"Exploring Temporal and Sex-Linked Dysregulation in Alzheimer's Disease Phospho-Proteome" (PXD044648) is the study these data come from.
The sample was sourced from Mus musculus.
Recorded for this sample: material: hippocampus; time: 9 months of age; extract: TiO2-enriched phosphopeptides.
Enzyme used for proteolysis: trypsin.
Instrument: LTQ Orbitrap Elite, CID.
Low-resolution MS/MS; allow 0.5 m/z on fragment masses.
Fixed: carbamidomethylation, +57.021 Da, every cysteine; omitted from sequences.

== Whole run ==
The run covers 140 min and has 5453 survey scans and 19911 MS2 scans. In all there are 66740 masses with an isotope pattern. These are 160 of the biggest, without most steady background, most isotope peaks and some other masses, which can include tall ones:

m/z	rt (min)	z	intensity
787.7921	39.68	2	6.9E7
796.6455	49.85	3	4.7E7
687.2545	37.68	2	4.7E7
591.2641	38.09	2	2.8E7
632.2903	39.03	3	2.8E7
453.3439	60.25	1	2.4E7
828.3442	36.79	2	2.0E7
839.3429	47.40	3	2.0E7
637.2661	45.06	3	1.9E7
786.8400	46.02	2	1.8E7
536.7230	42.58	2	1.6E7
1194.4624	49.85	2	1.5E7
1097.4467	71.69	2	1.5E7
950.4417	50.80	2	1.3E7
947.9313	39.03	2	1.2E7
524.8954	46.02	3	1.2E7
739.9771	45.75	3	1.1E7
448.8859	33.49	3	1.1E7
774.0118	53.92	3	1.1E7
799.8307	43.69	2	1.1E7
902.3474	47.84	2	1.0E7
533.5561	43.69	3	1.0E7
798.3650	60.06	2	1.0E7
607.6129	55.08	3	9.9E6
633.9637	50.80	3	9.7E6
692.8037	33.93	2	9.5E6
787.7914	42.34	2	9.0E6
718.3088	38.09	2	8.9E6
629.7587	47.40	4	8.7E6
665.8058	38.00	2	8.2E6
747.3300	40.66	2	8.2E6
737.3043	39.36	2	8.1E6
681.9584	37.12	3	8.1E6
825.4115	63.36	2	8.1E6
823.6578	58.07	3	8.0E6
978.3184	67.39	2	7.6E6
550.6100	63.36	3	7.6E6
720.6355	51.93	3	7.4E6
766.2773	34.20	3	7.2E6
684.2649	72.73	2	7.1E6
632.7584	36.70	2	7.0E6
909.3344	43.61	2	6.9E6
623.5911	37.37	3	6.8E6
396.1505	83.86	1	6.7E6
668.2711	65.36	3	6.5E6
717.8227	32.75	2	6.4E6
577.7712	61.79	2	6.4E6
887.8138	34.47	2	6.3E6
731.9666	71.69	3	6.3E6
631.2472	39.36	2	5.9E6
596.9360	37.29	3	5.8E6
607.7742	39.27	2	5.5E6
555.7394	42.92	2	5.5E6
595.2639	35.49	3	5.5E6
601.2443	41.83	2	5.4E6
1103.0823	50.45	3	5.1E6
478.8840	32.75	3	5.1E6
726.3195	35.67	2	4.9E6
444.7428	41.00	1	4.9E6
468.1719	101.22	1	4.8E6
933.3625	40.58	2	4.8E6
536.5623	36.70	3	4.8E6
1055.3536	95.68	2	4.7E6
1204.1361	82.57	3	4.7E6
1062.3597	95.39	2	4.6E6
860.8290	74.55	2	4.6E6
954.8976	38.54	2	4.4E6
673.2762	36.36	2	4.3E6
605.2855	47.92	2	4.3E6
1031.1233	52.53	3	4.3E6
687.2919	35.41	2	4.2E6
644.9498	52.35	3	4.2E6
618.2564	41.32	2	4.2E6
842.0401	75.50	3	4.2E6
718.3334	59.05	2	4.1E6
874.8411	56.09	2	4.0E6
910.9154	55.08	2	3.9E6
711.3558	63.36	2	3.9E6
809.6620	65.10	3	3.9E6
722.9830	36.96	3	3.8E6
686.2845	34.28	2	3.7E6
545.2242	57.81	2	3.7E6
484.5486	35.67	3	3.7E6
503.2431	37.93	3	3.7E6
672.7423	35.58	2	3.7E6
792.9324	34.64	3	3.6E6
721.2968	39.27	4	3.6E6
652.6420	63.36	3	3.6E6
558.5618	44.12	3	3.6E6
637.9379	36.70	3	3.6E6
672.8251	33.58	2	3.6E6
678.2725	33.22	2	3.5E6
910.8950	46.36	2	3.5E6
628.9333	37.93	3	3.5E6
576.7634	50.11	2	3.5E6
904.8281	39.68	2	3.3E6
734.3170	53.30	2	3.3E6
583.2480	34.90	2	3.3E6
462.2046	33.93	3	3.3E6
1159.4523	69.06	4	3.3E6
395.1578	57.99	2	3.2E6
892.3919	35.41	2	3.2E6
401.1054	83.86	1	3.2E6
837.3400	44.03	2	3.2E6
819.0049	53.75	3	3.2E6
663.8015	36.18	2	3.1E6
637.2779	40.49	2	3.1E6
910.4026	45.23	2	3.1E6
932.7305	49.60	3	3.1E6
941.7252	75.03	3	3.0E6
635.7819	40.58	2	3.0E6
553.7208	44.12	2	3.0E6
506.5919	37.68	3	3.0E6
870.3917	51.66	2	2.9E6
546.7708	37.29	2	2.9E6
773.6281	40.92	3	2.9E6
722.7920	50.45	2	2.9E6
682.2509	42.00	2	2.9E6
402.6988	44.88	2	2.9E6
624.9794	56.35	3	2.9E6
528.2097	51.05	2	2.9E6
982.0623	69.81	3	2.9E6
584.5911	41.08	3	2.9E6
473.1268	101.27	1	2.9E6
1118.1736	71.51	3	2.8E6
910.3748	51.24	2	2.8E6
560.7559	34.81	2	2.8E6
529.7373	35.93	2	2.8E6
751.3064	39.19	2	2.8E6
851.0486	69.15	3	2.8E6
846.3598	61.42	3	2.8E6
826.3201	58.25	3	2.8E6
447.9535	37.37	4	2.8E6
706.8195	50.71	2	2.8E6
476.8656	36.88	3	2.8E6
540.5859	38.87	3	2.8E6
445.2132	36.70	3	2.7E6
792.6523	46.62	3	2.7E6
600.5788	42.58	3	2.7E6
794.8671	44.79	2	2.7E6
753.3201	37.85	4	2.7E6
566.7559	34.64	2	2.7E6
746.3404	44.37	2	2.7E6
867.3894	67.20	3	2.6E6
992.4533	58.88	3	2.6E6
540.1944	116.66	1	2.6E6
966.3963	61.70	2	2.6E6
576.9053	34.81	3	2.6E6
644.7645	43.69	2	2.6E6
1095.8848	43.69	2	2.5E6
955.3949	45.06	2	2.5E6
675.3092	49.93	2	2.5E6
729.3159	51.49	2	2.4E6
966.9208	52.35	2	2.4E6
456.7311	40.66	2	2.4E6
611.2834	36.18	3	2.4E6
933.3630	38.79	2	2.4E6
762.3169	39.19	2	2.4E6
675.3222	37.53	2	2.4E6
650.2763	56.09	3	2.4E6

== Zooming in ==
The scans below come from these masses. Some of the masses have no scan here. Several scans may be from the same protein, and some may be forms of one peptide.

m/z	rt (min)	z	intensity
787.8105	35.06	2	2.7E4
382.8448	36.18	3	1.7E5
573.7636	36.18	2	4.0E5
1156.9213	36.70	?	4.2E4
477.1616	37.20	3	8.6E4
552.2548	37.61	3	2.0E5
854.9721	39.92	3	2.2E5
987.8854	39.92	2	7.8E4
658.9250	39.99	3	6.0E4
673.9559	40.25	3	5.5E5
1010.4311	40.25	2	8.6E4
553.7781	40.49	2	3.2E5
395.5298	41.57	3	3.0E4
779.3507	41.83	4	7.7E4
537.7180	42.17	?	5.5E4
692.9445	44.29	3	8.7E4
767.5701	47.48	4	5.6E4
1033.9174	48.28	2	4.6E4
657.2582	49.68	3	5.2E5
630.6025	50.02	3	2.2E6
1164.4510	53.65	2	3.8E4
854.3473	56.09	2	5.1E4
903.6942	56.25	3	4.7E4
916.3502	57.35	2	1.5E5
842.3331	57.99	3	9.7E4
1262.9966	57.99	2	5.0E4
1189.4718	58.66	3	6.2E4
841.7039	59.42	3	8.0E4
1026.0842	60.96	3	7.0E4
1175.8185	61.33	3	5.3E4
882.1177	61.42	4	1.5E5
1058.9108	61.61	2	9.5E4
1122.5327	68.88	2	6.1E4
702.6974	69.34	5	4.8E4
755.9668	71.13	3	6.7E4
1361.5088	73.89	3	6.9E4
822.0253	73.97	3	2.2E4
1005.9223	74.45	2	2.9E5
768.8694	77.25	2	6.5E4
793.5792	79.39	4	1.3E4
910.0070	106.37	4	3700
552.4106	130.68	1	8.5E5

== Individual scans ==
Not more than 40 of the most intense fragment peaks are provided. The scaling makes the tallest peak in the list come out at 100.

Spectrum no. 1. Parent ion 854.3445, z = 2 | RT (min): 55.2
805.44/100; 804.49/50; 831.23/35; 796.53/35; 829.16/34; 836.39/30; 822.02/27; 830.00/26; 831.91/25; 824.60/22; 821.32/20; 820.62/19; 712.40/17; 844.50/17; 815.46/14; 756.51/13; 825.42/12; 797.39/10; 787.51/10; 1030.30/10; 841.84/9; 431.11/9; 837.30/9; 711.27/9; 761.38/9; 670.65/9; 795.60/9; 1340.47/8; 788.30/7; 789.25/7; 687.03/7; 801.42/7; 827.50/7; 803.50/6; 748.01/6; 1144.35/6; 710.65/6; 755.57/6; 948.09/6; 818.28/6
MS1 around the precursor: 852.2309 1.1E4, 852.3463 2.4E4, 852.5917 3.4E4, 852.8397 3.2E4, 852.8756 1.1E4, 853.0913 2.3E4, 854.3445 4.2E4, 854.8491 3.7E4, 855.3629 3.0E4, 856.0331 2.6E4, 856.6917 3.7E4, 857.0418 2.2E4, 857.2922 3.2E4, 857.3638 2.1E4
Identified fragments: y4 at 431.11, y6 +S[+79.9663]I at 711.27, y9 +STM at 1030.30, y10 +N at 1144.35, y12 +PV at 1340.47, y12^2 at 670.65, y13^2 +T[+79.9663] at 761.38, y13-98^2 at 712.40, b7-17 at 748.01, prec-98^2 at 805.44
Ranking:
1. GET[+79.9663]PVNSTMS[+79.9663]IGQAR (0.90)
From: Guanine nucleotide-binding protein G(I)/G(S)/G(O) subunit gamma-3 (Gng3, P63216)

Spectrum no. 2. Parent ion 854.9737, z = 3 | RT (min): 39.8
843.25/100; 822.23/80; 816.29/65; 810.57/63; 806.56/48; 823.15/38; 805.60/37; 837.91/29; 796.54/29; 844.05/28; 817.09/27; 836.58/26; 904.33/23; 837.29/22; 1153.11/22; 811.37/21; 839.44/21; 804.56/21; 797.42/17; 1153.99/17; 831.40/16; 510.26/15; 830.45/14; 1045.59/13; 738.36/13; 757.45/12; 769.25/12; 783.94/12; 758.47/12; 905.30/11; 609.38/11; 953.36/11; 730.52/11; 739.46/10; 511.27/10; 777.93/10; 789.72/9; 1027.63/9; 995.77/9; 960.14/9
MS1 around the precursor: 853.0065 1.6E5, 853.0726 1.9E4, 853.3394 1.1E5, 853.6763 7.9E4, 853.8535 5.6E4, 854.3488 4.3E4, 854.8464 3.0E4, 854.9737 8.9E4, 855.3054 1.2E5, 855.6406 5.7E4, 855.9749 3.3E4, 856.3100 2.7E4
Identified fragments: y4 at 510.26, y5 +V at 609.38, y6 +E at 738.36, y7 +T at 839.44, y8 +N at 953.36, y19^2 at 1153.11, y19^3 at 769.25, b13^2 at 805.60, b17^2 at 1027.63, b7-17 at 816.29, b15-18^2 at 904.33, prec-98^3 at 822.23
Ranking:
1. EESEDDQNHS[+79.9663]DEDNTEVS[+79.9663]PVK (0.55)
2. EES[+79.9663]EDDQNHSDEDNTEVS[+79.9663]PVK (0.30)
3. another sequence or form (0.15)
From: Ras-specific guanine nucleotide-releasing factor 1 (Rasgrf1, P27671)

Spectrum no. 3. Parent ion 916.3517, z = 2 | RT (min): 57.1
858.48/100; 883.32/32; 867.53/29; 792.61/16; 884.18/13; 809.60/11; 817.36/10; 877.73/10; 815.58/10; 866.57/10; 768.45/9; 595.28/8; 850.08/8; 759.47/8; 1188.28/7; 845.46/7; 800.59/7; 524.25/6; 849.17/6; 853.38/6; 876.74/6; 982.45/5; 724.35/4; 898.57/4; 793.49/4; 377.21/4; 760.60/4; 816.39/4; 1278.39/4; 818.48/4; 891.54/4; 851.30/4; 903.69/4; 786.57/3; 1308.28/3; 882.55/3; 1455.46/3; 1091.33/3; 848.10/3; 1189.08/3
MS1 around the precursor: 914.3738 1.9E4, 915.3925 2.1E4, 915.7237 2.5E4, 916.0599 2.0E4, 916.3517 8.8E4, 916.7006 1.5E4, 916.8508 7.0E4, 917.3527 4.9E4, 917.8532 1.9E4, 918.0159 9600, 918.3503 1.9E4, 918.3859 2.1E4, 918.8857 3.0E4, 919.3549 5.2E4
Identified fragments: y3 +TEK at 377.21, y4 +F at 524.25, y5 +A at 595.28, y6 +E at 724.35, y7 +E at 853.38, y8 +E at 982.45, y10 +S[+79.9663]E at 1278.39, y13^2 +S[+79.9663]ST at 817.36, b11 at 1308.28, b12 +F at 1455.46, y13-98^2 at 768.45, b9-17 at 1091.33, prec-98^2 at 867.53
Ranking:
1. VVS[+79.9663]STS[+79.9663]EEEEAFTEK (0.45)
2. VVSS[+79.9663]TS[+79.9663]EEEEAFTEK (0.30)
3. VVS[+79.9663]S[+79.9663]TSEEEEAFTEK (0.05)
4. VVSST[+79.9663]S[+79.9663]EEEEAFTEK (0.05)
From: Oxidation resistance protein 1 (Oxr1, Q4KMM3)

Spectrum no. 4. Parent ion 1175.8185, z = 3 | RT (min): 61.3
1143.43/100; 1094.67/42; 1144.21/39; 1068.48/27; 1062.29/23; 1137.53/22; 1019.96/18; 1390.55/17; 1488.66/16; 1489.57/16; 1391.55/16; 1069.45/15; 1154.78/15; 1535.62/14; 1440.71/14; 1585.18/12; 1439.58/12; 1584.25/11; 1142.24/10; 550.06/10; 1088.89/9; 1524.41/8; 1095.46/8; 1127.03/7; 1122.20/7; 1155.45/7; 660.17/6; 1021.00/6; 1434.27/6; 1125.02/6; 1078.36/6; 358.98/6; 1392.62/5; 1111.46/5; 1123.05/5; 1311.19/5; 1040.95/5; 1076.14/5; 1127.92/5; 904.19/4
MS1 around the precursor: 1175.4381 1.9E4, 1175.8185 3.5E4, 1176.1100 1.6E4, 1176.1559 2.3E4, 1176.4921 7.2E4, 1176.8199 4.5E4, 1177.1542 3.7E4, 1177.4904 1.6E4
Identified fragments: y3 +PDK at 358.98, y6 +GED at 660.17, y8 +ED at 904.19, y19^2 at 1068.48, y20^2 +I at 1125.02, y27^2 at 1488.66, y28^2 +A at 1524.41, y29^3 +H at 1062.29, b5 at 550.06, b10 at 1078.36, b13 +QAI at 1390.55, b21^2 at 1142.24, y21-98^2 at 1111.46, y27-98^2 at 1439.58, b29-98^2 at 1535.62, y18^2 or b19^2 at 1019.96, y30^3 or b31-98^3 at 1094.67, prec-98^3 at 1143.43, b13 iso1 at 1391.55
Ranking:
1. MLPHAPGVQM[+15.9949]QAIPEDAVHEDS[+79.9663]GDEDGEDPDK (0.80)
2. another sequence or form (0.20)
From: Histone deacetylase 2 (Hdac2, P70288), if the peptide is right

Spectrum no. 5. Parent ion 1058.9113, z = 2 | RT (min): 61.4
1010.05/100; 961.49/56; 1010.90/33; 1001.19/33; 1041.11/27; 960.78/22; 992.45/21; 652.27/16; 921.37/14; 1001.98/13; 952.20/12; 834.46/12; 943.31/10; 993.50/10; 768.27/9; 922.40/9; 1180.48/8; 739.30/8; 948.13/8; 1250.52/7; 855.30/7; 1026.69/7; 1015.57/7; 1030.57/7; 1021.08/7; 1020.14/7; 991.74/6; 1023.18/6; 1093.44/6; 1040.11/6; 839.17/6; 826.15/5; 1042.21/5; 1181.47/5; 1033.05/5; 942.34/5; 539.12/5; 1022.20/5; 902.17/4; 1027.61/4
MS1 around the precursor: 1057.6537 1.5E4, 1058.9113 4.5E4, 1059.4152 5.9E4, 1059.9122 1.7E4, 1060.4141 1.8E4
Identified fragments: y7 at 834.46, y8 +S at 921.37, y9 +A at 992.45, y10 +T at 1093.44, y11 +S at 1180.48, b8-98 at 839.17, prec-98^2 at 1010.05, y8 iso1 at 922.40, y9 iso1 at 993.50, y11 iso1 at 1181.47
Ranking:
1. S[+79.9663]ATLSS[+79.9663]TESTASGMQDEVR (0.15)
2. S[+79.9663]ATLS[+79.9663]STESTASGMQDEVR (0.15)
3. S[+79.9663]ATLSST[+79.9663]ESTASGMQDEVR (0.10)
4. SATLS[+79.9663]S[+79.9663]TESTASGMQDEVR (0.10)
5. another sequence or form (0.50)
From: A-kinase anchor protein 12 (Akap12, Q9WTQ5), if the peptide is right

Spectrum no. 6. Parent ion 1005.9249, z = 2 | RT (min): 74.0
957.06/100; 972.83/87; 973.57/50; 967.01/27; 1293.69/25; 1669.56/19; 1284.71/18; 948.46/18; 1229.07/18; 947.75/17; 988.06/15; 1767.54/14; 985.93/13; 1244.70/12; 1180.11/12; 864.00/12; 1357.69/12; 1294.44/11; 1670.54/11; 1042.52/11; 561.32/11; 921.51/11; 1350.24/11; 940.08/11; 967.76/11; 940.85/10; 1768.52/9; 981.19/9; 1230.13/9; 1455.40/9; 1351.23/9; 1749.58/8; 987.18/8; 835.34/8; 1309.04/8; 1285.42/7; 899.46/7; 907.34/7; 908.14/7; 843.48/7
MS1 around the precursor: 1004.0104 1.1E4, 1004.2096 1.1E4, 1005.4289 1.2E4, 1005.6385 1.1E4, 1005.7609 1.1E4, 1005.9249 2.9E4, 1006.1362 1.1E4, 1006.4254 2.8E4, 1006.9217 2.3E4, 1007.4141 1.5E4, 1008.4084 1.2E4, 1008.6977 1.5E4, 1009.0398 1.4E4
Identified fragments: y5 at 561.32, y12 at 1455.40, y14^2 +TI at 835.34, b15 at 1767.54, y9-17 at 1042.52, b15-18 at 1749.58, y14 or b15-98 at 1669.56, prec-98^2 at 957.06, b15 iso1 at 1768.52
Ranking:
1. IVETINS[+79.9663]DSDS[+79.9663]EFGIPK (0.35)
2. IVETINS[+79.9663]DS[+79.9663]DSEFGIPK (0.25)
3. IVETINSDS[+79.9663]DS[+79.9663]EFGIPK (0.20)
4. another sequence or form (0.20)
From: DNA topoisomerase 2-beta (Top2b, Q64511)

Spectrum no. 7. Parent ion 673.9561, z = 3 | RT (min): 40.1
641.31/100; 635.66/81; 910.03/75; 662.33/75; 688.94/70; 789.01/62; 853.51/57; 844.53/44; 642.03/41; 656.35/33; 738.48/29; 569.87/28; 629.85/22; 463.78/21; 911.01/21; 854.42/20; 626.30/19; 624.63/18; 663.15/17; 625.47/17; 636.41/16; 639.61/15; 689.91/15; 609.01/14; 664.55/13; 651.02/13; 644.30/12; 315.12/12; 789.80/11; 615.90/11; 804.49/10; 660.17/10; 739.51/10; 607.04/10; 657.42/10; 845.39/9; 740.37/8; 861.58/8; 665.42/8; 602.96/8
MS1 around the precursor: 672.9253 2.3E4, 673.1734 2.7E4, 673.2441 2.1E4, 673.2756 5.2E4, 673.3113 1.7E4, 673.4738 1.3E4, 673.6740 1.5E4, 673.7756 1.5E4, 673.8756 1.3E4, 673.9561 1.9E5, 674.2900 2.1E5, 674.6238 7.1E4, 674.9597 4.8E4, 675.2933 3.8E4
Identified fragments: y8^2 at 463.78, y10^2 +PD at 569.87, y13^2 +VGT[+79.9663] at 738.48, y14^2 +T at 789.01, y15^2 +E at 853.51, y16^2 +L at 910.03, y16^3 at 607.04, b3 +NSL at 315.12, b6 +ETV at 644.30, b15^2 at 844.53, y15-98^2 at 804.49, b6-18 at 626.30, y11^2 or b12^2 at 660.17, y12^2 or b13-98^2 at 688.94, prec-98^3 at 641.31
Ranking:
1. NSLETVGT[+79.9663]PDS[+79.9663]GRGRGEK (0.99)
From: Synaptotagmin-7 (Syt7, Q9R0N7)

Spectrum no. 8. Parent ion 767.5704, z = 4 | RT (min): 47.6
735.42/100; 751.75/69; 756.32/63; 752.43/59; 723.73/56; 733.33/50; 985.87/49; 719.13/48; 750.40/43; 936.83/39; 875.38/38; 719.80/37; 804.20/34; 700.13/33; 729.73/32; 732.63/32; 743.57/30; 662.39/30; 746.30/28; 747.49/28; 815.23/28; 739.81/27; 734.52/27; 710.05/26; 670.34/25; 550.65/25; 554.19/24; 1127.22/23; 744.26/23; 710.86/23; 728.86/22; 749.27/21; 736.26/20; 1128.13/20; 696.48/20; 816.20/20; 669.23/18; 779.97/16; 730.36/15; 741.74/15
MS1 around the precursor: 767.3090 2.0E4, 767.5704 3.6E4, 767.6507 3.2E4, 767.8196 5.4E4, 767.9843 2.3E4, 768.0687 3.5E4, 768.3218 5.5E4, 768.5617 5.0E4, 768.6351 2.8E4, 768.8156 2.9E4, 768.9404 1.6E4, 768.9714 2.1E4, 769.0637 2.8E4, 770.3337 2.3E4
Identified fragments: y16^2 at 985.87, y19^2 +PGE at 1127.22, y19^3 at 751.75, b9 at 815.23, b8-17 at 669.23, prec-98^4 at 743.57
Ranking:
1. RGGGGGDEEPGEYQHIQTES[+79.9663]PESADEQK (0.35)
2. RGGGGGDEEPGEY[+79.9663]QHIQTESPESADEQK (0.10)
3. RGGGGGDEEPGEYQHIQTESPES[+79.9663]ADEQK (0.05)
4. another sequence or form (0.50)
From: A-kinase anchor protein 12 (Akap12, Q9WTQ5), if the peptide is right

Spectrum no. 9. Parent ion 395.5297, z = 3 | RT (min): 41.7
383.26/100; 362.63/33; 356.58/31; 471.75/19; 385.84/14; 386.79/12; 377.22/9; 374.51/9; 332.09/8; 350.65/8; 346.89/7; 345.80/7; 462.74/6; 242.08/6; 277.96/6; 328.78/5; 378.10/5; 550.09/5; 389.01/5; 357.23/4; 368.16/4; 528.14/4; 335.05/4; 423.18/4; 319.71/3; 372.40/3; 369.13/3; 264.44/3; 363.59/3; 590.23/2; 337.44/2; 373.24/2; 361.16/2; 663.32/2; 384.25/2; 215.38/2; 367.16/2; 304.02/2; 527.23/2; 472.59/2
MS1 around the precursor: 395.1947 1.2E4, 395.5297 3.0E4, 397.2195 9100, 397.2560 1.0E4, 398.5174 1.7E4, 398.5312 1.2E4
Identified fragments: y8^2 at 471.75, b2 +KL at 242.08, b6^2 at 328.78, y7-98^2 at 374.51, prec-98^3 at 362.63
Ranking:
1. KLPTSES[+79.9663]SVR isolated at M+1 (0.30)
2. another sequence or form (0.70)
From: Gap junction gamma-3 protein (Gjc3, Q921C1), if the peptide is right

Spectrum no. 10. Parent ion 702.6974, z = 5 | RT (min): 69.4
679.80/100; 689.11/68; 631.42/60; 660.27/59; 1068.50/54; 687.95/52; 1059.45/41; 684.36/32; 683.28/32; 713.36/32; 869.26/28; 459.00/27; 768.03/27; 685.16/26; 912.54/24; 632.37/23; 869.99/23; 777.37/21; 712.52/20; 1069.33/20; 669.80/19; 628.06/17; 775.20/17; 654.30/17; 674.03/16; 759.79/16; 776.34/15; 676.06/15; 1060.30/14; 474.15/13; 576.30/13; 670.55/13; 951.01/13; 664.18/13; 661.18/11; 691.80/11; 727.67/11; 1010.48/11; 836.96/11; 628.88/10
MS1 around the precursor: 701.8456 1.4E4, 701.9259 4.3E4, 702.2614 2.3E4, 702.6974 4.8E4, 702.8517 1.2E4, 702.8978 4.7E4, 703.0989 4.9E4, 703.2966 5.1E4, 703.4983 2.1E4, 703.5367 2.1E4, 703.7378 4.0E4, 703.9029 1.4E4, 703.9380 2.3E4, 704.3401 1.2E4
Identified fragments: y4 at 474.15, y6 +GE at 660.27, y7 +D at 775.20, y12^2 at 679.80, y19^2 at 1068.50, b12^2 at 631.42, b13^2 +I at 687.95, b25^3 at 912.54, b26^3 +D at 951.01, prec-98^5 at 683.28, y6 iso1 at 661.18
Ranking:
1. MLPHAPGVQMQAIPEDAVHEDS[+79.9663]GDEDGEDPDK (0.60)
2. another sequence or form (0.40)
From: Histone deacetylase 2 (Hdac2, P70288), if the peptide is right

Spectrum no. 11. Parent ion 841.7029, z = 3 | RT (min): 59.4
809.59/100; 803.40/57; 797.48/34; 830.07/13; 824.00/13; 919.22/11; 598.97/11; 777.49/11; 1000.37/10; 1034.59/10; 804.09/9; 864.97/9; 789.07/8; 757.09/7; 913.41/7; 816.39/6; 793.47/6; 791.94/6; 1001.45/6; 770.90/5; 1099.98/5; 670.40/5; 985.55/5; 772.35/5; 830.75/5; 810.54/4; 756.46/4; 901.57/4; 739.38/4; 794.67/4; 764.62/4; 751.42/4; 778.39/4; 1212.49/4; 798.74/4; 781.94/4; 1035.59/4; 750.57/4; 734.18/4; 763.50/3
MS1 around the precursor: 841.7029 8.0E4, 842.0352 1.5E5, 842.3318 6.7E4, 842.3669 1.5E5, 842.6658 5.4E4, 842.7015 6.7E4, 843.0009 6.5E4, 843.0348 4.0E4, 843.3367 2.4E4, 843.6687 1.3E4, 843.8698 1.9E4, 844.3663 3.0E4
Identified fragments: y6 at 670.40, y8 +NE at 913.41, y9 +S at 1000.37, y11^2 +PV at 598.97, y15^2 at 864.97, y18^2 +PLE at 1034.59, y18-98^2 at 985.55, b7-18 at 777.49, b14-98^2 at 757.09, y9 iso1 at 1001.45
Ranking:
1. EPTKPLES[+79.9663]PTS[+79.9663]PVSNETTSSFK (0.65)
2. EPTKPLES[+79.9663]PT[+79.9663]SPVSNETTSSFK (0.10)
3. another sequence or form (0.25)
From: A-kinase anchor protein 12 (Akap12, Q9WTQ5), if the peptide is right

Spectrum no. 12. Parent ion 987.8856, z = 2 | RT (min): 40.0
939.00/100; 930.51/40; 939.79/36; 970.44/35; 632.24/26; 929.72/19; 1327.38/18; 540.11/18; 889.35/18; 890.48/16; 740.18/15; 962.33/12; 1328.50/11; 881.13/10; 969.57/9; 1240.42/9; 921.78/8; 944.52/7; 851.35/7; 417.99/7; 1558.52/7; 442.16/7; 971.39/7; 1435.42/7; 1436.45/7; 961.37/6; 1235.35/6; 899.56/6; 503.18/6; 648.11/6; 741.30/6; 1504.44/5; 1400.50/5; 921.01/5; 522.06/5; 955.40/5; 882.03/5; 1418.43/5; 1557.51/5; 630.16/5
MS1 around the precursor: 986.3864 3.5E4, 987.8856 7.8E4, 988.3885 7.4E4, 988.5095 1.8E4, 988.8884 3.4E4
Identified fragments: y4 at 540.11, y6 +SI at 740.18, y10 at 1240.42, y11 +S at 1327.38, y13 +TE at 1557.51, b3 +CQE at 417.99, b5 +TE at 648.11, b10 at 1235.35, b12 +SI at 1435.42, y4-98 at 442.16, y4-18 at 522.06, y7-17 at 851.35, b5-18 at 630.16, b12-17 at 1418.43, b13-98 at 1504.44, prec-98^2 at 939.00, y6 iso1 at 741.30, y11 iso1 at 1328.50, b12 iso1 at 1436.45
Ranking:
1. CQETESNEEQSIS[+79.9663]PEK (0.90)
From: A-kinase anchor protein 12 (Akap12, Q9WTQ5)

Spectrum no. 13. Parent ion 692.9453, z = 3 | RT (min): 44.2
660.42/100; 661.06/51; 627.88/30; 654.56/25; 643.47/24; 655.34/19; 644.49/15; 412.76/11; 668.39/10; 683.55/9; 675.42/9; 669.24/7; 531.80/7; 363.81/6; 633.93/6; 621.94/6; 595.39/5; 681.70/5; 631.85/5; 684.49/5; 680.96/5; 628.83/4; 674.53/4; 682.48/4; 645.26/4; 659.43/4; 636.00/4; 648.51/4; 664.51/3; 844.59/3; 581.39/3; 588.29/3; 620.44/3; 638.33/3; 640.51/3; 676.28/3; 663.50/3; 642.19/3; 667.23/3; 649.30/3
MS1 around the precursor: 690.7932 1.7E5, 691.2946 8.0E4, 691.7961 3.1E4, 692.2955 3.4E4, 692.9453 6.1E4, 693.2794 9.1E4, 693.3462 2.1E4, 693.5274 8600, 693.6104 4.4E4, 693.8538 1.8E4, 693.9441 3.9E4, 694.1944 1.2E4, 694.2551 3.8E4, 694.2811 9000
Identified fragments: y7^2 at 412.76, y9^2 +GT[+79.9663] at 531.80, y10^2 +V at 581.39, y11^2 +T at 631.85, b5-98 at 588.29, b5-18 at 668.39, prec-98^3 at 660.42
Ranking:
1. YKNS[+79.9663]LETVGT[+79.9663]PDS[+79.9663]GRGR (0.35)
2. another sequence or form (0.65)
From: Synaptotagmin-7 (Syt7, Q9R0N7), if the peptide is right

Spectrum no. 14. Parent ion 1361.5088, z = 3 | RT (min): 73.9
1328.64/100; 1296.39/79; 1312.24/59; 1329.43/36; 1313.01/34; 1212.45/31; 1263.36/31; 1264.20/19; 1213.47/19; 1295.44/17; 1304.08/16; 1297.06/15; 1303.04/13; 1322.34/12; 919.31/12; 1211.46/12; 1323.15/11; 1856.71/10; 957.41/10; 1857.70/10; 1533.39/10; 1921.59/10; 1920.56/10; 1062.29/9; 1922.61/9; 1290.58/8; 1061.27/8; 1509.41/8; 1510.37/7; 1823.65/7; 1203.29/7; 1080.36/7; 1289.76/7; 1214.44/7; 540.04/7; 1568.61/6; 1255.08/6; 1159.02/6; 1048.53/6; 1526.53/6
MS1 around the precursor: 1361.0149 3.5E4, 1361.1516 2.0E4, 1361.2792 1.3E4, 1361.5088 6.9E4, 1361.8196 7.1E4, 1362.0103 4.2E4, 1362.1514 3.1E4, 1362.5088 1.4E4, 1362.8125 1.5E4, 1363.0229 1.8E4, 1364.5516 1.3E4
Identified fragments: no ion series assigned
Ranking: unknown

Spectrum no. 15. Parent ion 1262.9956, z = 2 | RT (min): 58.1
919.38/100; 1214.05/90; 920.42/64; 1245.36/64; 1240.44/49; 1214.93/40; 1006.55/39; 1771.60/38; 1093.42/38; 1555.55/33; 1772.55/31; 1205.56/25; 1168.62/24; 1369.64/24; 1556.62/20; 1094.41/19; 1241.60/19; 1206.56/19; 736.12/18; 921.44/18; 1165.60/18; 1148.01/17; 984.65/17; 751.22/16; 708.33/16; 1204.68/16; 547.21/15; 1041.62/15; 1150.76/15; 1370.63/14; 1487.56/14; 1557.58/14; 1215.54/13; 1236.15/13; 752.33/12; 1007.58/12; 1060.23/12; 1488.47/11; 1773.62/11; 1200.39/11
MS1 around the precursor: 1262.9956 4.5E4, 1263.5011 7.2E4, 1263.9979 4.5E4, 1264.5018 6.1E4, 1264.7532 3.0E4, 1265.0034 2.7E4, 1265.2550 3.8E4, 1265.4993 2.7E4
Identified fragments: y7 at 751.22, y9 +PA at 919.38, y10 +S at 1006.55, y11 +S at 1093.42, y11^2 at 547.21, y12 +F at 1240.44, y13 +E at 1369.64, y15 +GE at 1555.55, y17 +SE at 1771.60, y19^2 +PV at 984.65, y21^2 +CS[+79.9663] at 1148.01, b6-18 at 736.12, prec-98^2 at 1214.05, y9 iso1 at 920.42, y10 iso1 at 1007.58, y11 iso1 at 1094.41, y12 iso1 at 1241.60, y13 iso1 at 1370.63, y15 iso1 at 1556.62, y17 iso1 at 1772.55
Ranking:
1. ETCS[+79.9663]PVSEGEEFSSPATNTCGAK (0.85)
2. another sequence or form (0.15)
From: Solute carrier family 7 member 14 (Slc7a14, Q8BXR1)

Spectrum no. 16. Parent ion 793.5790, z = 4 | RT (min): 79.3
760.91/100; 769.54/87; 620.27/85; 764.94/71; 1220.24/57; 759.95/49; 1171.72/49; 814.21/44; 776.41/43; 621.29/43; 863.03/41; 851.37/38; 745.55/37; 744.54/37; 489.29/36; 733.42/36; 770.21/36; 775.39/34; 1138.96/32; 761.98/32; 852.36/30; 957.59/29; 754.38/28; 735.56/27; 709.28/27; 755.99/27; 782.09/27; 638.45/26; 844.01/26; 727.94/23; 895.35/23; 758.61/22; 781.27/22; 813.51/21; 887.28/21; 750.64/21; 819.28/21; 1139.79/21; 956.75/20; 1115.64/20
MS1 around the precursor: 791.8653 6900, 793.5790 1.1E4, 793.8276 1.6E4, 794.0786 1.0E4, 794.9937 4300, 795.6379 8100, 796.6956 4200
Identified fragments: y4 at 489.29, y5 +M at 620.27, y6 +L at 733.42, y14^2 at 844.01, y16^3 +PE at 638.45, y18^3 +PD at 709.28, y21^3 +S[+79.9663]LT[+79.9663] at 863.03, b20^2 at 1220.24, prec-98^4 at 769.54, y5 iso1 at 621.29
Ranking:
1. ELDDIS[+79.9663]LT[+79.9663]PDPEPTHEDPNYLMANER (0.85)
2. another sequence or form (0.15)
From: Protein RUFY3 (Rufy3, Q9D394)

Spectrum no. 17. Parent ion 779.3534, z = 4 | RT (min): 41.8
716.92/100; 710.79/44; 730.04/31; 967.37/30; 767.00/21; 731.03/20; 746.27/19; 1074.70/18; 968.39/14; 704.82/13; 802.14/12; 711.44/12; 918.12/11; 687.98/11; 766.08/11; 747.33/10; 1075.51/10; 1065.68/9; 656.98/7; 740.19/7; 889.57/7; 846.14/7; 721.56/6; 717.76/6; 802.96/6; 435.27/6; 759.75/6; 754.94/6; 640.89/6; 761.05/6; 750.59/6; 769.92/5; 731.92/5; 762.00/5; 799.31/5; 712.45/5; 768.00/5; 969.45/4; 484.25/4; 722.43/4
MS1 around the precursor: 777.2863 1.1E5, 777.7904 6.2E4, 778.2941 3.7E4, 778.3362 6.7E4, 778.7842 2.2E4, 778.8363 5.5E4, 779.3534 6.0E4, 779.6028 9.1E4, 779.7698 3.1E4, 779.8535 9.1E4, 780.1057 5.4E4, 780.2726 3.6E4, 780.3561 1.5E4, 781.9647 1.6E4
Identified fragments: y13^2 at 687.98, y15^2 +AS at 767.00, y18^2 +SSA at 889.57, y19^2 +G at 918.12, y22^2 +PDT at 1074.70, y22^3 at 716.92, b7 at 799.31, b9 +PA at 967.37, b12^2 +PDT at 640.89, y22-18^2 at 1065.68, y22-18^3 at 710.79, b9-98^2 at 435.27
Ranking:
1. KLSSSES[+79.9663]PAPDTGSSAASGEADTSRPGTQQK (0.40)
2. KLSS[+79.9663]SESPAPDTGSSAASGEADTSRPGTQQK (0.15)
3. KLS[+79.9663]SSESPAPDTGSSAASGEADTSRPGTQQK (0.15)
4. KLSSS[+79.9663]ESPAPDTGSSAASGEADTSRPGTQQK (0.15)
From: Kinesin-like protein KIF21A (Kif21a, Q9QXL2)

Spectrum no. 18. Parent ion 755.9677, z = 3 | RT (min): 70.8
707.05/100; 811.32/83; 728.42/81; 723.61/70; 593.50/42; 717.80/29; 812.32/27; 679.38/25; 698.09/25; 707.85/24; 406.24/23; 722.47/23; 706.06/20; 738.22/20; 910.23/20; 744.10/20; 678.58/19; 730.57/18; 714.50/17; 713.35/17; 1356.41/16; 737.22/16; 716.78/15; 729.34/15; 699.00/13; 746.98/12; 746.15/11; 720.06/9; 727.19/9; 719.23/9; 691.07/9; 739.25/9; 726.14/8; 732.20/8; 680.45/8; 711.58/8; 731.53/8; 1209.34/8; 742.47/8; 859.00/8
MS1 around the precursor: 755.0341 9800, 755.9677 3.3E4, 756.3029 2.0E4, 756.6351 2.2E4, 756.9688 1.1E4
Identified fragments: y7 at 811.32, y7^2 at 406.24, y8 +V at 910.23, y10^2 +EF at 593.50, y13^2 +GED at 744.10, y15^2 +ND at 859.00, b11 at 1209.34, b12 +F at 1356.41, b12^2 at 678.58, b13^2 +V at 728.42, y7-98 at 713.35, y12-18^2 at 707.05, b8-98 at 738.22, b13-18^2 at 719.23, prec-98^3 at 723.61, b8-98 iso1 at 739.25
Ranking:
1. AS[+79.9663]PITNDGEDEFVPS[+79.9663]DGLDK (0.80)
2. ASPIT[+79.9663]NDGEDEFVPS[+79.9663]DGLDK (0.05)
From: DNA topoisomerase 2-beta (Top2b, Q64511)

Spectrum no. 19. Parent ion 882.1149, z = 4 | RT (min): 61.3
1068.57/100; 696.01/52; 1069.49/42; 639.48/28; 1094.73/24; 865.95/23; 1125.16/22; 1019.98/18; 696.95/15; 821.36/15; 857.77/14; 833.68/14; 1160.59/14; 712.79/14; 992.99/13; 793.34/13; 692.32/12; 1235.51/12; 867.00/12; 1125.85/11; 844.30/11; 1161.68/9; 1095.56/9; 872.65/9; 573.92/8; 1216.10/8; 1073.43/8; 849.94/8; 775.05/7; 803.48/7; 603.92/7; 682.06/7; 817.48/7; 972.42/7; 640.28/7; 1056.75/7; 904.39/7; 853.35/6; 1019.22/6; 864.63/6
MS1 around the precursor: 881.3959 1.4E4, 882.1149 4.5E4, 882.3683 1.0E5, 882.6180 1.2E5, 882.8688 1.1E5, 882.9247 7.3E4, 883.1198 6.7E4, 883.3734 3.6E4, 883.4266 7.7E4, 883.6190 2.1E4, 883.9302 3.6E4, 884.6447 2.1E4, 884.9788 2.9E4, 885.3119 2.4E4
Identified fragments: y8 at 904.39, y19^2 at 1068.57, y19^3 at 712.79, y20^2 +I at 1125.16, y21^2 +A at 1160.59, y23^3 +M[+15.9949]Q at 865.95, y27^3 at 992.99, b8 at 803.48, b11^2 +QM[+15.9949]Q at 603.92, b12^2 +A at 639.48, b13^2 +I at 696.01, y18^2 or b19^2 at 1019.98, y30^3 or b31-98^3 at 1094.73
Ranking:
1. MLPHAPGVQM[+15.9949]QAIPEDAVHEDS[+79.9663]GDEDGEDPDK (0.55)
2. M[+15.9949]LPHAPGVQMQAIPEDAVHEDS[+79.9663]GDEDGEDPDK (0.35)
From: Histone deacetylase 2 (Hdac2, P70288)

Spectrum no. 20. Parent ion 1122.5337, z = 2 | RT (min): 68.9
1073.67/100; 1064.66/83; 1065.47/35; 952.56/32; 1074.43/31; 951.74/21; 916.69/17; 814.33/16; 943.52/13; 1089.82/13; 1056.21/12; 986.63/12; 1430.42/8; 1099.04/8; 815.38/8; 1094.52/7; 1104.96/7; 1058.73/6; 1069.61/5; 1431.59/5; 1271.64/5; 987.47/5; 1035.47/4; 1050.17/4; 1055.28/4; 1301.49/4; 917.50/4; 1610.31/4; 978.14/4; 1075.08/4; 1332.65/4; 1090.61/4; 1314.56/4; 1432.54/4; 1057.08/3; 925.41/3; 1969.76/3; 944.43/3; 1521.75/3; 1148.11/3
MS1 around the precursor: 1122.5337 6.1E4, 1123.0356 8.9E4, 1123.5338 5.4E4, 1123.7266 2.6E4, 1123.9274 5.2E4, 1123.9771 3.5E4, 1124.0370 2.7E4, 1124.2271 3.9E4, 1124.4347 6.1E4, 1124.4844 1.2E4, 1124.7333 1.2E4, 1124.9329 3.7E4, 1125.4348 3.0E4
Identified fragments: y7 at 814.33, y8 +E at 943.52, y9 +I at 1056.21, y11 +NT at 1271.64, y13 +HI at 1521.75, y16^2 +PNV at 916.69, y17^2 +A at 951.74, y18^2 +S[+79.9663] at 1035.47, b12 at 1301.49, b13 +E at 1430.42, y8-18 at 925.41, y18-98^2 at 986.63, b13-98 at 1332.65, prec-98^2 at 1073.67, y7 iso1 at 815.38, y8 iso1 at 944.43, y9 iso1 at 1057.08, b13 iso1 at 1431.59
Ranking:
1. SSS[+79.9663]APNVHINTIEPVNIDEK (0.80)
2. S[+79.9663]SSAPNVHINTIEPVNIDEK (0.05)
3. another sequence or form (0.15)
From: Isoform 1 of Serine/threonine-protein kinase B-raf (Braf, P28028-1)

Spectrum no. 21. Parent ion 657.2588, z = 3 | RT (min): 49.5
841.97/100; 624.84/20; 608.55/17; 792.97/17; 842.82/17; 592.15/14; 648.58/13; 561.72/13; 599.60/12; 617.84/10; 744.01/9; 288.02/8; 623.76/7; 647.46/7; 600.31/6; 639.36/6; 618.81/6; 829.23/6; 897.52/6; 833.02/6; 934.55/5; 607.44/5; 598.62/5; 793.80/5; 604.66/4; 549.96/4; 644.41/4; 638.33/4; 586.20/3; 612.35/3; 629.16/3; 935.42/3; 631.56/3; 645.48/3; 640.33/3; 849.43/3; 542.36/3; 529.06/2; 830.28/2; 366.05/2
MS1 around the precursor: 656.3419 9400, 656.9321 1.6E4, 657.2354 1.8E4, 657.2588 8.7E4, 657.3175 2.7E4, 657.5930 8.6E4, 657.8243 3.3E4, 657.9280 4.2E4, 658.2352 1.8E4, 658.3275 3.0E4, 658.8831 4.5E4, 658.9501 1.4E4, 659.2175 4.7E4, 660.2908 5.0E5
Identified fragments: y8^2 at 542.36, y13^3 at 561.72, b6 at 629.16, y15-18^3 at 617.84, b15-98^2 at 849.43, b14-98^2 or y13-98^2 at 792.97, y13^2 or b14^2 at 841.97, prec-98^3 at 624.84
Ranking:
1. TGEPDEEEGTFRS[+79.9663]S[+79.9663]IR (0.60)
2. TGEPDEEEGT[+79.9663]FRSS[+79.9663]IR (0.15)
3. TGEPDEEEGT[+79.9663]FRS[+79.9663]SIR (0.15)
From: Phospholemman (Fxyd1, Q9Z239)

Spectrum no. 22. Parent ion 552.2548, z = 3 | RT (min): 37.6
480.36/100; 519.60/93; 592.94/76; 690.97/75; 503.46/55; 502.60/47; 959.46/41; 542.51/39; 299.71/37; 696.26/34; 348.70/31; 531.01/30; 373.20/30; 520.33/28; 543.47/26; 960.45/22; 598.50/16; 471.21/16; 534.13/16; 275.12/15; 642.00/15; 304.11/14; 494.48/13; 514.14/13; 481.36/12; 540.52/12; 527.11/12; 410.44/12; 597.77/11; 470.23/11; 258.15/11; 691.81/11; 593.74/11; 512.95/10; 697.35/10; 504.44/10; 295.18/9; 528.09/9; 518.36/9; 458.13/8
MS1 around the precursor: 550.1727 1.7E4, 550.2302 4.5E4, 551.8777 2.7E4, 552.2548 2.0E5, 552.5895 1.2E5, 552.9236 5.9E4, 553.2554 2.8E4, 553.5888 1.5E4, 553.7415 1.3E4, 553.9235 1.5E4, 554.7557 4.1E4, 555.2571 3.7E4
Identified fragments: y2 +QK at 275.12, y8 at 959.46, y8^2 at 480.36, y10^2 +PK at 592.94, b2 +RM[+15.9949] at 304.11, b5 +S[+79.9663]PK at 696.26, b8^2 +PEL at 518.36, b11^2 +TED at 690.97, y2-17 at 258.15, b4-98 at 470.23, b5-98^2 at 299.71, b11-98^2 at 642.00, b3-98 or y3-17 at 373.20, b3 or y8-18^2 at 471.21, prec-98^3 at 519.60, b5 iso1 at 697.35, y8 iso1 at 960.45
Ranking:
1. RM[+15.9949]S[+79.9663]PKPELTEDQK (0.99)
From: Centrin-2 (Cetn2, Q9R1K9)

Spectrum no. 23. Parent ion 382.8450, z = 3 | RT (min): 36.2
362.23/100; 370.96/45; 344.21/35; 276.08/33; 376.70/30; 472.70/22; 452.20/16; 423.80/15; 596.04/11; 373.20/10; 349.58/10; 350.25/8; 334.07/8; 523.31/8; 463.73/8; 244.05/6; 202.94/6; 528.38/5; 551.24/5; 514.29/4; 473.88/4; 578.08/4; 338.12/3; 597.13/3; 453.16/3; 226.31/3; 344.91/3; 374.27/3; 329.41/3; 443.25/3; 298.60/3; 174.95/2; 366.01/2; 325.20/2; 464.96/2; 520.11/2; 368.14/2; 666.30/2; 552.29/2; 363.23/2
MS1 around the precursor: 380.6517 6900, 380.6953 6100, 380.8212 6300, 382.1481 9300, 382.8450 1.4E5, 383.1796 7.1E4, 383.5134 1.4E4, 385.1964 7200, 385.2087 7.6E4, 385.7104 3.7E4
Identified fragments: y2 +PK at 244.05, y4 +AH at 452.20, y5 +V at 551.24, y5^2 at 276.08, y6 +D at 666.30, y8^2 +T[+79.9663]P at 472.70, y9^2 +T at 523.31, b2 +TT at 202.94, b5 +T[+79.9663]PD at 596.04, y7-18^2 at 373.20, y8-98^2 at 423.80, b3-18 at 366.01, b5-18 at 578.08, a2 at 174.95, prec-18^3 at 376.70, y4 iso1 at 453.16, y5 iso1 at 552.29
Ranking:
1. TTT[+79.9663]PDVAHPK (0.99)
From: Oxidation resistance protein 1 (Oxr1, Q4KMM3)

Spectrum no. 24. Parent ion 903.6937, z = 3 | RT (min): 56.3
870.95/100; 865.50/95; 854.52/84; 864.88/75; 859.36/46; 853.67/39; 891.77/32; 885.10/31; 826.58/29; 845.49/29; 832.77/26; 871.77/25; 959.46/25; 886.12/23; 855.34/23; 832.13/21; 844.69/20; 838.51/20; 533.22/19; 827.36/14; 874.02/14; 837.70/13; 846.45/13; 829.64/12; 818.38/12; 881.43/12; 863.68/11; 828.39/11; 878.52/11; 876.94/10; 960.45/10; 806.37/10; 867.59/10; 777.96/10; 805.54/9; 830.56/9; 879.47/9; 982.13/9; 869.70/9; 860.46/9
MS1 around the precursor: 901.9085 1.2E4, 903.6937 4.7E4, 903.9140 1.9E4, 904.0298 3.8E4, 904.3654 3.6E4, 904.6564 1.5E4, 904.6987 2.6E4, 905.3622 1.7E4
Identified fragments: y5 at 533.22, y9 at 959.46, prec-98^3 at 870.95, y9 iso1 at 960.45
Ranking:
1. RDGVEDGDS[+79.9663]QGDGSS[+79.9663]QPDTISIASR (0.20)
2. RDGVEDGDSQGDGS[+79.9663]S[+79.9663]QPDTISIASR (0.15)
3. RDGVEDGDS[+79.9663]QGDGS[+79.9663]SQPDTISIASR (0.10)
4. another sequence or form (0.55)
From: Kalirin (Kalrn, A2CG49), if the peptide is right

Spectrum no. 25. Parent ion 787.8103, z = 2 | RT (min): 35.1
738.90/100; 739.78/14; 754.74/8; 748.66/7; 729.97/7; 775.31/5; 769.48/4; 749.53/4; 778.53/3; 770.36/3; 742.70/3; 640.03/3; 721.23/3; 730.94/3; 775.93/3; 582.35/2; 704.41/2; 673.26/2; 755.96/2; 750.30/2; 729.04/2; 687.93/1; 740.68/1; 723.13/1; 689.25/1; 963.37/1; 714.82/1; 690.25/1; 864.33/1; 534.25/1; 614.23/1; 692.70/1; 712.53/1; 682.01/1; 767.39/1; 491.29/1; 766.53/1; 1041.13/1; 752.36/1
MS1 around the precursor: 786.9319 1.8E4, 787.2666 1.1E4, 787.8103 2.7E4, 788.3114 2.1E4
Identified fragments: y10^2 at 582.35, y11^2 +D at 640.03, y12^2 +E at 704.41, prec-98^2 at 738.90
Ranking:
1. S[+79.9663]EDAEVSKDEEEK (0.99)
From: High mobility group nucleosome-binding domain-containing protein 5 (Hmgn5, Q9JL35)

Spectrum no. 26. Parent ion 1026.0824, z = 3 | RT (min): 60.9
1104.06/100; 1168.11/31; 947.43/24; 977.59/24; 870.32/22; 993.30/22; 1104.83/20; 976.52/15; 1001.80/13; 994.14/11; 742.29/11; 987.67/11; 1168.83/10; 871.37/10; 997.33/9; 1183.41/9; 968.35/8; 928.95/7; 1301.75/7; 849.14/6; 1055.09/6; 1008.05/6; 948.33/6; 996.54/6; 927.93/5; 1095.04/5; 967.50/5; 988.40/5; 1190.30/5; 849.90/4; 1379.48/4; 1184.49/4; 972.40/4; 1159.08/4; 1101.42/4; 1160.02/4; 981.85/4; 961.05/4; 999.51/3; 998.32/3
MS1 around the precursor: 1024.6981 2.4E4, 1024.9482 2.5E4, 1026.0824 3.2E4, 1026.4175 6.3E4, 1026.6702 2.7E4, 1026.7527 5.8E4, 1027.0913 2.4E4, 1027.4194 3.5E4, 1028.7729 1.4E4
Identified fragments: y14^2 at 849.14, y16^2 +PV at 947.43, y19^2 +PSE at 1104.06, y20^2 +Q at 1168.11, y23^2 +PAV at 1301.75, b7 at 742.29, b8 +Q at 870.32, b9 +P at 967.50, b11 +SE at 1183.41, b13 +PV at 1379.48, y21-98^2 at 1168.83, b8 iso1 at 871.37, b11 iso1 at 1184.49
Ranking:
1. VMDEPAVQPSEPVS[+79.9663]PSCDYDTETDEAK (0.40)
2. VMDEPAVQPSEPVSPSCDYDTET[+79.9663]DEAK (0.20)
3. VMDEPAVQPSEPVSPSCDYDT[+79.9663]ETDEAK (0.20)
4. VMDEPAVQPSEPVSPS[+79.9663]CDYDTETDEAK (0.05)
5. another sequence or form (0.15)
From: Diacylglycerol kinase eta (Dgkh, D3YXJ0)

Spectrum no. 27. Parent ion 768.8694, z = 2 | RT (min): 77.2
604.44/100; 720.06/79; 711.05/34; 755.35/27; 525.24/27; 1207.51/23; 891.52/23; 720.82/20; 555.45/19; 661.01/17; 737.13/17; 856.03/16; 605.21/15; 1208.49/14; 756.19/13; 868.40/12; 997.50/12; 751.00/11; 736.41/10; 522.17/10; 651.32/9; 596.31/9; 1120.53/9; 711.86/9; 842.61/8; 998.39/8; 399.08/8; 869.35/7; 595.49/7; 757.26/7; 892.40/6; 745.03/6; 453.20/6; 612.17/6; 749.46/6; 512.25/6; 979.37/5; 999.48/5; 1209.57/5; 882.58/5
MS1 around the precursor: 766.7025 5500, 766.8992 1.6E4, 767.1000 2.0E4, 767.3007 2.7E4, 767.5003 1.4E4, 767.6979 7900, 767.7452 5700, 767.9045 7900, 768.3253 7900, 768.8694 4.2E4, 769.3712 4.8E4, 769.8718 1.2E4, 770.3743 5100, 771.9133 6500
Identified fragments: y3 +S[+79.9663]GR at 399.08, y6 +DQL at 755.35, y7 +L at 868.40, y8 +E at 997.50, y10 +PI at 1207.51, y10^2 at 604.44, y11^2 +L at 661.01, y8-18 at 979.37, y10-98^2 at 555.45, y10-18^2 at 595.49, y11-98^2 at 612.17, b5-18 at 522.17, b6-18 at 651.32, b10-18 at 1120.53, prec-98^2 at 720.06, y6 iso1 at 756.19, y7 iso1 at 869.35, y8 iso1 at 998.39, y10 iso1 at 1208.49
Ranking:
1. ESLPIELDQLS[+79.9663]GR (0.99)
From: Oxidation resistance protein 1 (Oxr1, Q4KMM3)

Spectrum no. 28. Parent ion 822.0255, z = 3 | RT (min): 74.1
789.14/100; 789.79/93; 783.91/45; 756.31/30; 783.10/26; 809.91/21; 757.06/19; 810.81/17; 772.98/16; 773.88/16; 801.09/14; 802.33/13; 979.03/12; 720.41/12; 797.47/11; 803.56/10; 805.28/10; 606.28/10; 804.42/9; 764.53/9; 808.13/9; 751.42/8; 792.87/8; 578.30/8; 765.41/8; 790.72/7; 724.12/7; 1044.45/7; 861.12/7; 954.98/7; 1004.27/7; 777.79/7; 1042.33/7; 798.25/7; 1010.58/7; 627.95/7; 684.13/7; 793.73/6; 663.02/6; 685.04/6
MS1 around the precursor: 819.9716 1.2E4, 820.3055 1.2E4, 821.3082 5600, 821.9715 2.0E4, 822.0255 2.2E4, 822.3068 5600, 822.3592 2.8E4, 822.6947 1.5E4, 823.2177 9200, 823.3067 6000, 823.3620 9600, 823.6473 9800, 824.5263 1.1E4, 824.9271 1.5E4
Identified fragments: no ion series assigned
Ranking: not identified

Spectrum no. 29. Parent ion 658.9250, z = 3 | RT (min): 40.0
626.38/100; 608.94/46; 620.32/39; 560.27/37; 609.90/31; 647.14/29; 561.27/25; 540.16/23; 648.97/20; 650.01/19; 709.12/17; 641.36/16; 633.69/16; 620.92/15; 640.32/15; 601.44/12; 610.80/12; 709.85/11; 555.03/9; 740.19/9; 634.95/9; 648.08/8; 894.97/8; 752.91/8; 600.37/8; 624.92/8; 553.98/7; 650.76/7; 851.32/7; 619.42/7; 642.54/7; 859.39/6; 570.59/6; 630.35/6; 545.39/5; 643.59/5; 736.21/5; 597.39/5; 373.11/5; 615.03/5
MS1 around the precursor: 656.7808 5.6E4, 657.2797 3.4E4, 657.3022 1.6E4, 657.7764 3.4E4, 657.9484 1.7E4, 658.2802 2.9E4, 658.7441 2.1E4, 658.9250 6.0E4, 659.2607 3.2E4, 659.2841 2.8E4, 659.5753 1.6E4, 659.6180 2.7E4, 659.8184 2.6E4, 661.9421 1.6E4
Identified fragments: y3 +PEK at 373.11, y4 +S[+79.9663] at 540.16, y6 +SI at 740.19, y10^2 at 620.92, y7-17 at 851.32, b13-98^2 at 752.91, prec-98^3 at 626.38
Ranking:
1. CQETESNEEQSIS[+79.9663]PEK (0.85)
2. another sequence or form (0.15)
From: A-kinase anchor protein 12 (Akap12, Q9WTQ5)

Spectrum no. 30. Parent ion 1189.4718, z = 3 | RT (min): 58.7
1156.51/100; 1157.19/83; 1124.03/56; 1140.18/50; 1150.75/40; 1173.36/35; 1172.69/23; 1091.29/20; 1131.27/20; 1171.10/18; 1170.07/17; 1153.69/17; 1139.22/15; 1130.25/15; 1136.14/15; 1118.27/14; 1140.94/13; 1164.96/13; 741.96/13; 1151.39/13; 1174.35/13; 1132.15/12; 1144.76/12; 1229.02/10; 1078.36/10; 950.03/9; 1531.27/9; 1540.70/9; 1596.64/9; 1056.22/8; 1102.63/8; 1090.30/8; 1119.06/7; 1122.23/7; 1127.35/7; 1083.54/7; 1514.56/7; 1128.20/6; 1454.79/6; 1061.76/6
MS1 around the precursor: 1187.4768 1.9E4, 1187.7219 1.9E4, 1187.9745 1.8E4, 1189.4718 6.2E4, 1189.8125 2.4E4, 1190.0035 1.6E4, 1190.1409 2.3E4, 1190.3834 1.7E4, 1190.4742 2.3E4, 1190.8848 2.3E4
Identified fragments: y14 at 1596.64, y19^2 at 1083.54, y26^2 at 1454.79, b17^2 at 950.03, b21^2 at 1136.14, b23^2 +SV at 1229.02, b20^2 or y20-98^2 at 1078.36, prec-98^3 at 1156.51
Ranking:
1. GQDNQDSSHQESSLQQEAGEDSVS[+79.9663]S[+79.9663]GETVELK isolated at M+1 (0.20)
2. GQDNQDSSHQESSLQQEAGEDSVS[+79.9663]SGET[+79.9663]VELK isolated at M+1 (0.10)
3. GQDNQDSSHQESSLQQEAGEDSVSS[+79.9663]GET[+79.9663]VELK isolated at M+1 (0.10)
4. GQDN[+0.9840]QDSSHQESSLQQEAGEDSVS[+79.9663]SGET[+79.9663]VELK (0.10)
5. another sequence or form (0.50)
From: Oxidation resistance protein 1 (Oxr1, Q4KMM3), if the peptide is right

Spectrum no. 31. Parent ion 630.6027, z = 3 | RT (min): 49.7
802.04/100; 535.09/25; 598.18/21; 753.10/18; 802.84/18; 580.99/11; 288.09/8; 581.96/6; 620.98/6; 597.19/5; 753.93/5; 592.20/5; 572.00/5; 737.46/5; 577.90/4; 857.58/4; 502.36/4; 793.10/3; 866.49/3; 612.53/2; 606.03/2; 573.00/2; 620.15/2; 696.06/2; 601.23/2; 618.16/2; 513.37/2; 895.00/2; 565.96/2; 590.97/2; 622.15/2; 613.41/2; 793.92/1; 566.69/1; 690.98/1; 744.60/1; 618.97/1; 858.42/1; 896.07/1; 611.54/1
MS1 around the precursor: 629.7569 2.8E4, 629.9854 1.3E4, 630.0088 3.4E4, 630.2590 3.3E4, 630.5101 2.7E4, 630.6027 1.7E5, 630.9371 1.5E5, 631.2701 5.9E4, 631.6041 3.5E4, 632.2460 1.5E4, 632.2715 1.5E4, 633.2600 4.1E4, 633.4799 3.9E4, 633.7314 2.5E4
Identified fragments: y11^2 at 696.06, y13^3 +PD at 535.09, y14^2 +E at 866.49, b14-98^2 or y13-98^2 at 753.10, y13^2 or b14^2 at 802.04, prec-98^3 at 598.18
Ranking:
1. TGEPDEEEGTFRSS[+79.9663]IR (0.45)
2. TGEPDEEEGTFRS[+79.9663]SIR (0.35)
3. TGEPDEEEGT[+79.9663]FRSSIR (0.15)
From: Phospholemman (Fxyd1, Q9Z239)

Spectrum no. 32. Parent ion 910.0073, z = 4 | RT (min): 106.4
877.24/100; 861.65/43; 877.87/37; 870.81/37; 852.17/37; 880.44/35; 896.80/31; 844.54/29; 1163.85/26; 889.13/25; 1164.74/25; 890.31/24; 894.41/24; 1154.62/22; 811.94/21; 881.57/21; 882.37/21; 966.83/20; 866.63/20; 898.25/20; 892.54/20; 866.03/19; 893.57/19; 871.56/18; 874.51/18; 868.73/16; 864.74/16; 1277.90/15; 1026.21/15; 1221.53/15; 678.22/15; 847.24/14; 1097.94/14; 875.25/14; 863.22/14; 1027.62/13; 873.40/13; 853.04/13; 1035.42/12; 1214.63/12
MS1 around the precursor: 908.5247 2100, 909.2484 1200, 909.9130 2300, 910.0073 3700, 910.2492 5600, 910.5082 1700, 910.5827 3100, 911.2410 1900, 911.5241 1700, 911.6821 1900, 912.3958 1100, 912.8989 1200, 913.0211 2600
Identified fragments: no ion series assigned
Ranking: unknown

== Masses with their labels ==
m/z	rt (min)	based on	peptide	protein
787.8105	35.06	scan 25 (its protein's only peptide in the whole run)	S[+79.9663]EDAEVSKDEEEK	Hmgn5 (rests on one peptide)
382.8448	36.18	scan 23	TTT[+79.9663]PDVAHPK	Oxr1
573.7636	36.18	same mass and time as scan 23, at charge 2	TTT[+79.9663]PDVAHPK	Oxr1
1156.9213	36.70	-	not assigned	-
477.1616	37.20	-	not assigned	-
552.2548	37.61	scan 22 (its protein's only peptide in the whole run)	RM[+15.9949]S[+79.9663]PKPELTEDQK	Cetn2 (rests on one peptide)
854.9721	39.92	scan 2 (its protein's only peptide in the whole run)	EESEDDQNHS[+79.9663]DEDNTEVS[+79.9663]PVK (site uncertain)	Rasgrf1 (rests on one peptide)
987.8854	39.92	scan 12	CQETESNEEQSIS[+79.9663]PEK	Akap12
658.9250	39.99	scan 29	CQETESNEEQSIS[+79.9663]PEK	Akap12
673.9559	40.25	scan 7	NSLETVGT[+79.9663]PDS[+79.9663]GRGRGEK	Syt7
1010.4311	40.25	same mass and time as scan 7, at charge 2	NSLETVGT[+79.9663]PDS[+79.9663]GRGRGEK	Syt7
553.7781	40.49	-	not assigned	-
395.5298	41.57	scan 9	KLPTSES[+79.9663]SVR isolated at M+1 (only a guess)	Gjc3, if the peptide is right
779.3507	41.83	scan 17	KLSSSES[+79.9663]PAPDTGSSAASGEADTSRPGTQQK (site uncertain)	Kif21a
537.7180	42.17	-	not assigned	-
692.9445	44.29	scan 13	YKNS[+79.9663]LETVGT[+79.9663]PDS[+79.9663]GRGR (only a guess)	Syt7, if the peptide is right
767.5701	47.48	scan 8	RGGGGGDEEPGEYQHIQTES[+79.9663]PESADEQK (only a guess)	Akap12, if the peptide is right
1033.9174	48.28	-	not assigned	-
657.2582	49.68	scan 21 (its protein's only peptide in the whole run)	TGEPDEEEGTFRS[+79.9663]S[+79.9663]IR (site uncertain)	Fxyd1 (rests on one peptide)
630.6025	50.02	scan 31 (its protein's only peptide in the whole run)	TGEPDEEEGTFRSS[+79.9663]IR (site uncertain)	Fxyd1 (rests on one peptide)
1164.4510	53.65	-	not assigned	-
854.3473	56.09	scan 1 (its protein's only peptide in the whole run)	GET[+79.9663]PVNSTMS[+79.9663]IGQAR	Gng3 (rests on one peptide)
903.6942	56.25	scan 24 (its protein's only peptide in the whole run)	RDGVEDGDS[+79.9663]QGDGSS[+79.9663]QPDTISIASR (only a guess)	Kalrn, if the peptide is right (rests on one peptide)
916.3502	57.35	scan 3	VVS[+79.9663]STS[+79.9663]EEEEAFTEK (site uncertain)	Oxr1
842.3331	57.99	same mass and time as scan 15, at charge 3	ETCS[+79.9663]PVSEGEEFSSPATNTCGAK	Slc7a14
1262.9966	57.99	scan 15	ETCS[+79.9663]PVSEGEEFSSPATNTCGAK	Slc7a14
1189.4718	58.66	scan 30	GQDNQDSSHQESSLQQEAGEDSVS[+79.9663]S[+79.9663]GETVELK isolated at M+1 (only a guess)	Oxr1, if the peptide is right
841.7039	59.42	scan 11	EPTKPLES[+79.9663]PTS[+79.9663]PVSNETTSSFK (uncertain)	Akap12, if the peptide is right
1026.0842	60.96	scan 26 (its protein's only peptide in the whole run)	VMDEPAVQPSEPVS[+79.9663]PSCDYDTETDEAK (site uncertain)	Dgkh (rests on one peptide)
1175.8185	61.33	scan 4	MLPHAPGVQM[+15.9949]QAIPEDAVHEDS[+79.9663]GDEDGEDPDK (uncertain)	Hdac2, if the peptide is right
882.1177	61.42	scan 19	MLPHAPGVQM[+15.9949]QAIPEDAVHEDS[+79.9663]GDEDGEDPDK (site uncertain)	Hdac2
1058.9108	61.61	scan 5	S[+79.9663]ATLSS[+79.9663]TESTASGMQDEVR (only a guess)	Akap12, if the peptide is right
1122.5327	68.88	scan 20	SSS[+79.9663]APNVHINTIEPVNIDEK (site uncertain)	Braf
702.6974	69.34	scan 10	MLPHAPGVQMQAIPEDAVHEDS[+79.9663]GDEDGEDPDK (uncertain)	Hdac2, if the peptide is right
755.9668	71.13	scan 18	AS[+79.9663]PITNDGEDEFVPS[+79.9663]DGLDK (site uncertain)	Top2b
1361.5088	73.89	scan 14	not assigned	-
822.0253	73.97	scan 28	not assigned	-
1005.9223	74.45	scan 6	IVETINS[+79.9663]DSDS[+79.9663]EFGIPK (site uncertain)	Top2b
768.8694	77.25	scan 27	ESLPIELDQLS[+79.9663]GR	Oxr1
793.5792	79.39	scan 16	ELDDIS[+79.9663]LT[+79.9663]PDPEPTHEDPNYLMANER	Rufy3
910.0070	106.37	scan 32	not assigned	-
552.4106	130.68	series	probably an ethoxylated polymer, in a series 44.026 Da apart in neutral mass	-

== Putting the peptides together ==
- Scans 3, 23 and 27: 3 peptides of Oxidation resistance protein 1 (Oxr1, Q4KMM3). These scans cover residues 174-183, 199-213 and 284-296 of its 866 residues. Scan 30 may belong here too.
- Scans 6 and 18: 2 peptides of DNA topoisomerase 2-beta (Top2b, Q64511). These scans cover residues 1386-1405 and 1503-1519 of its 1612 residues.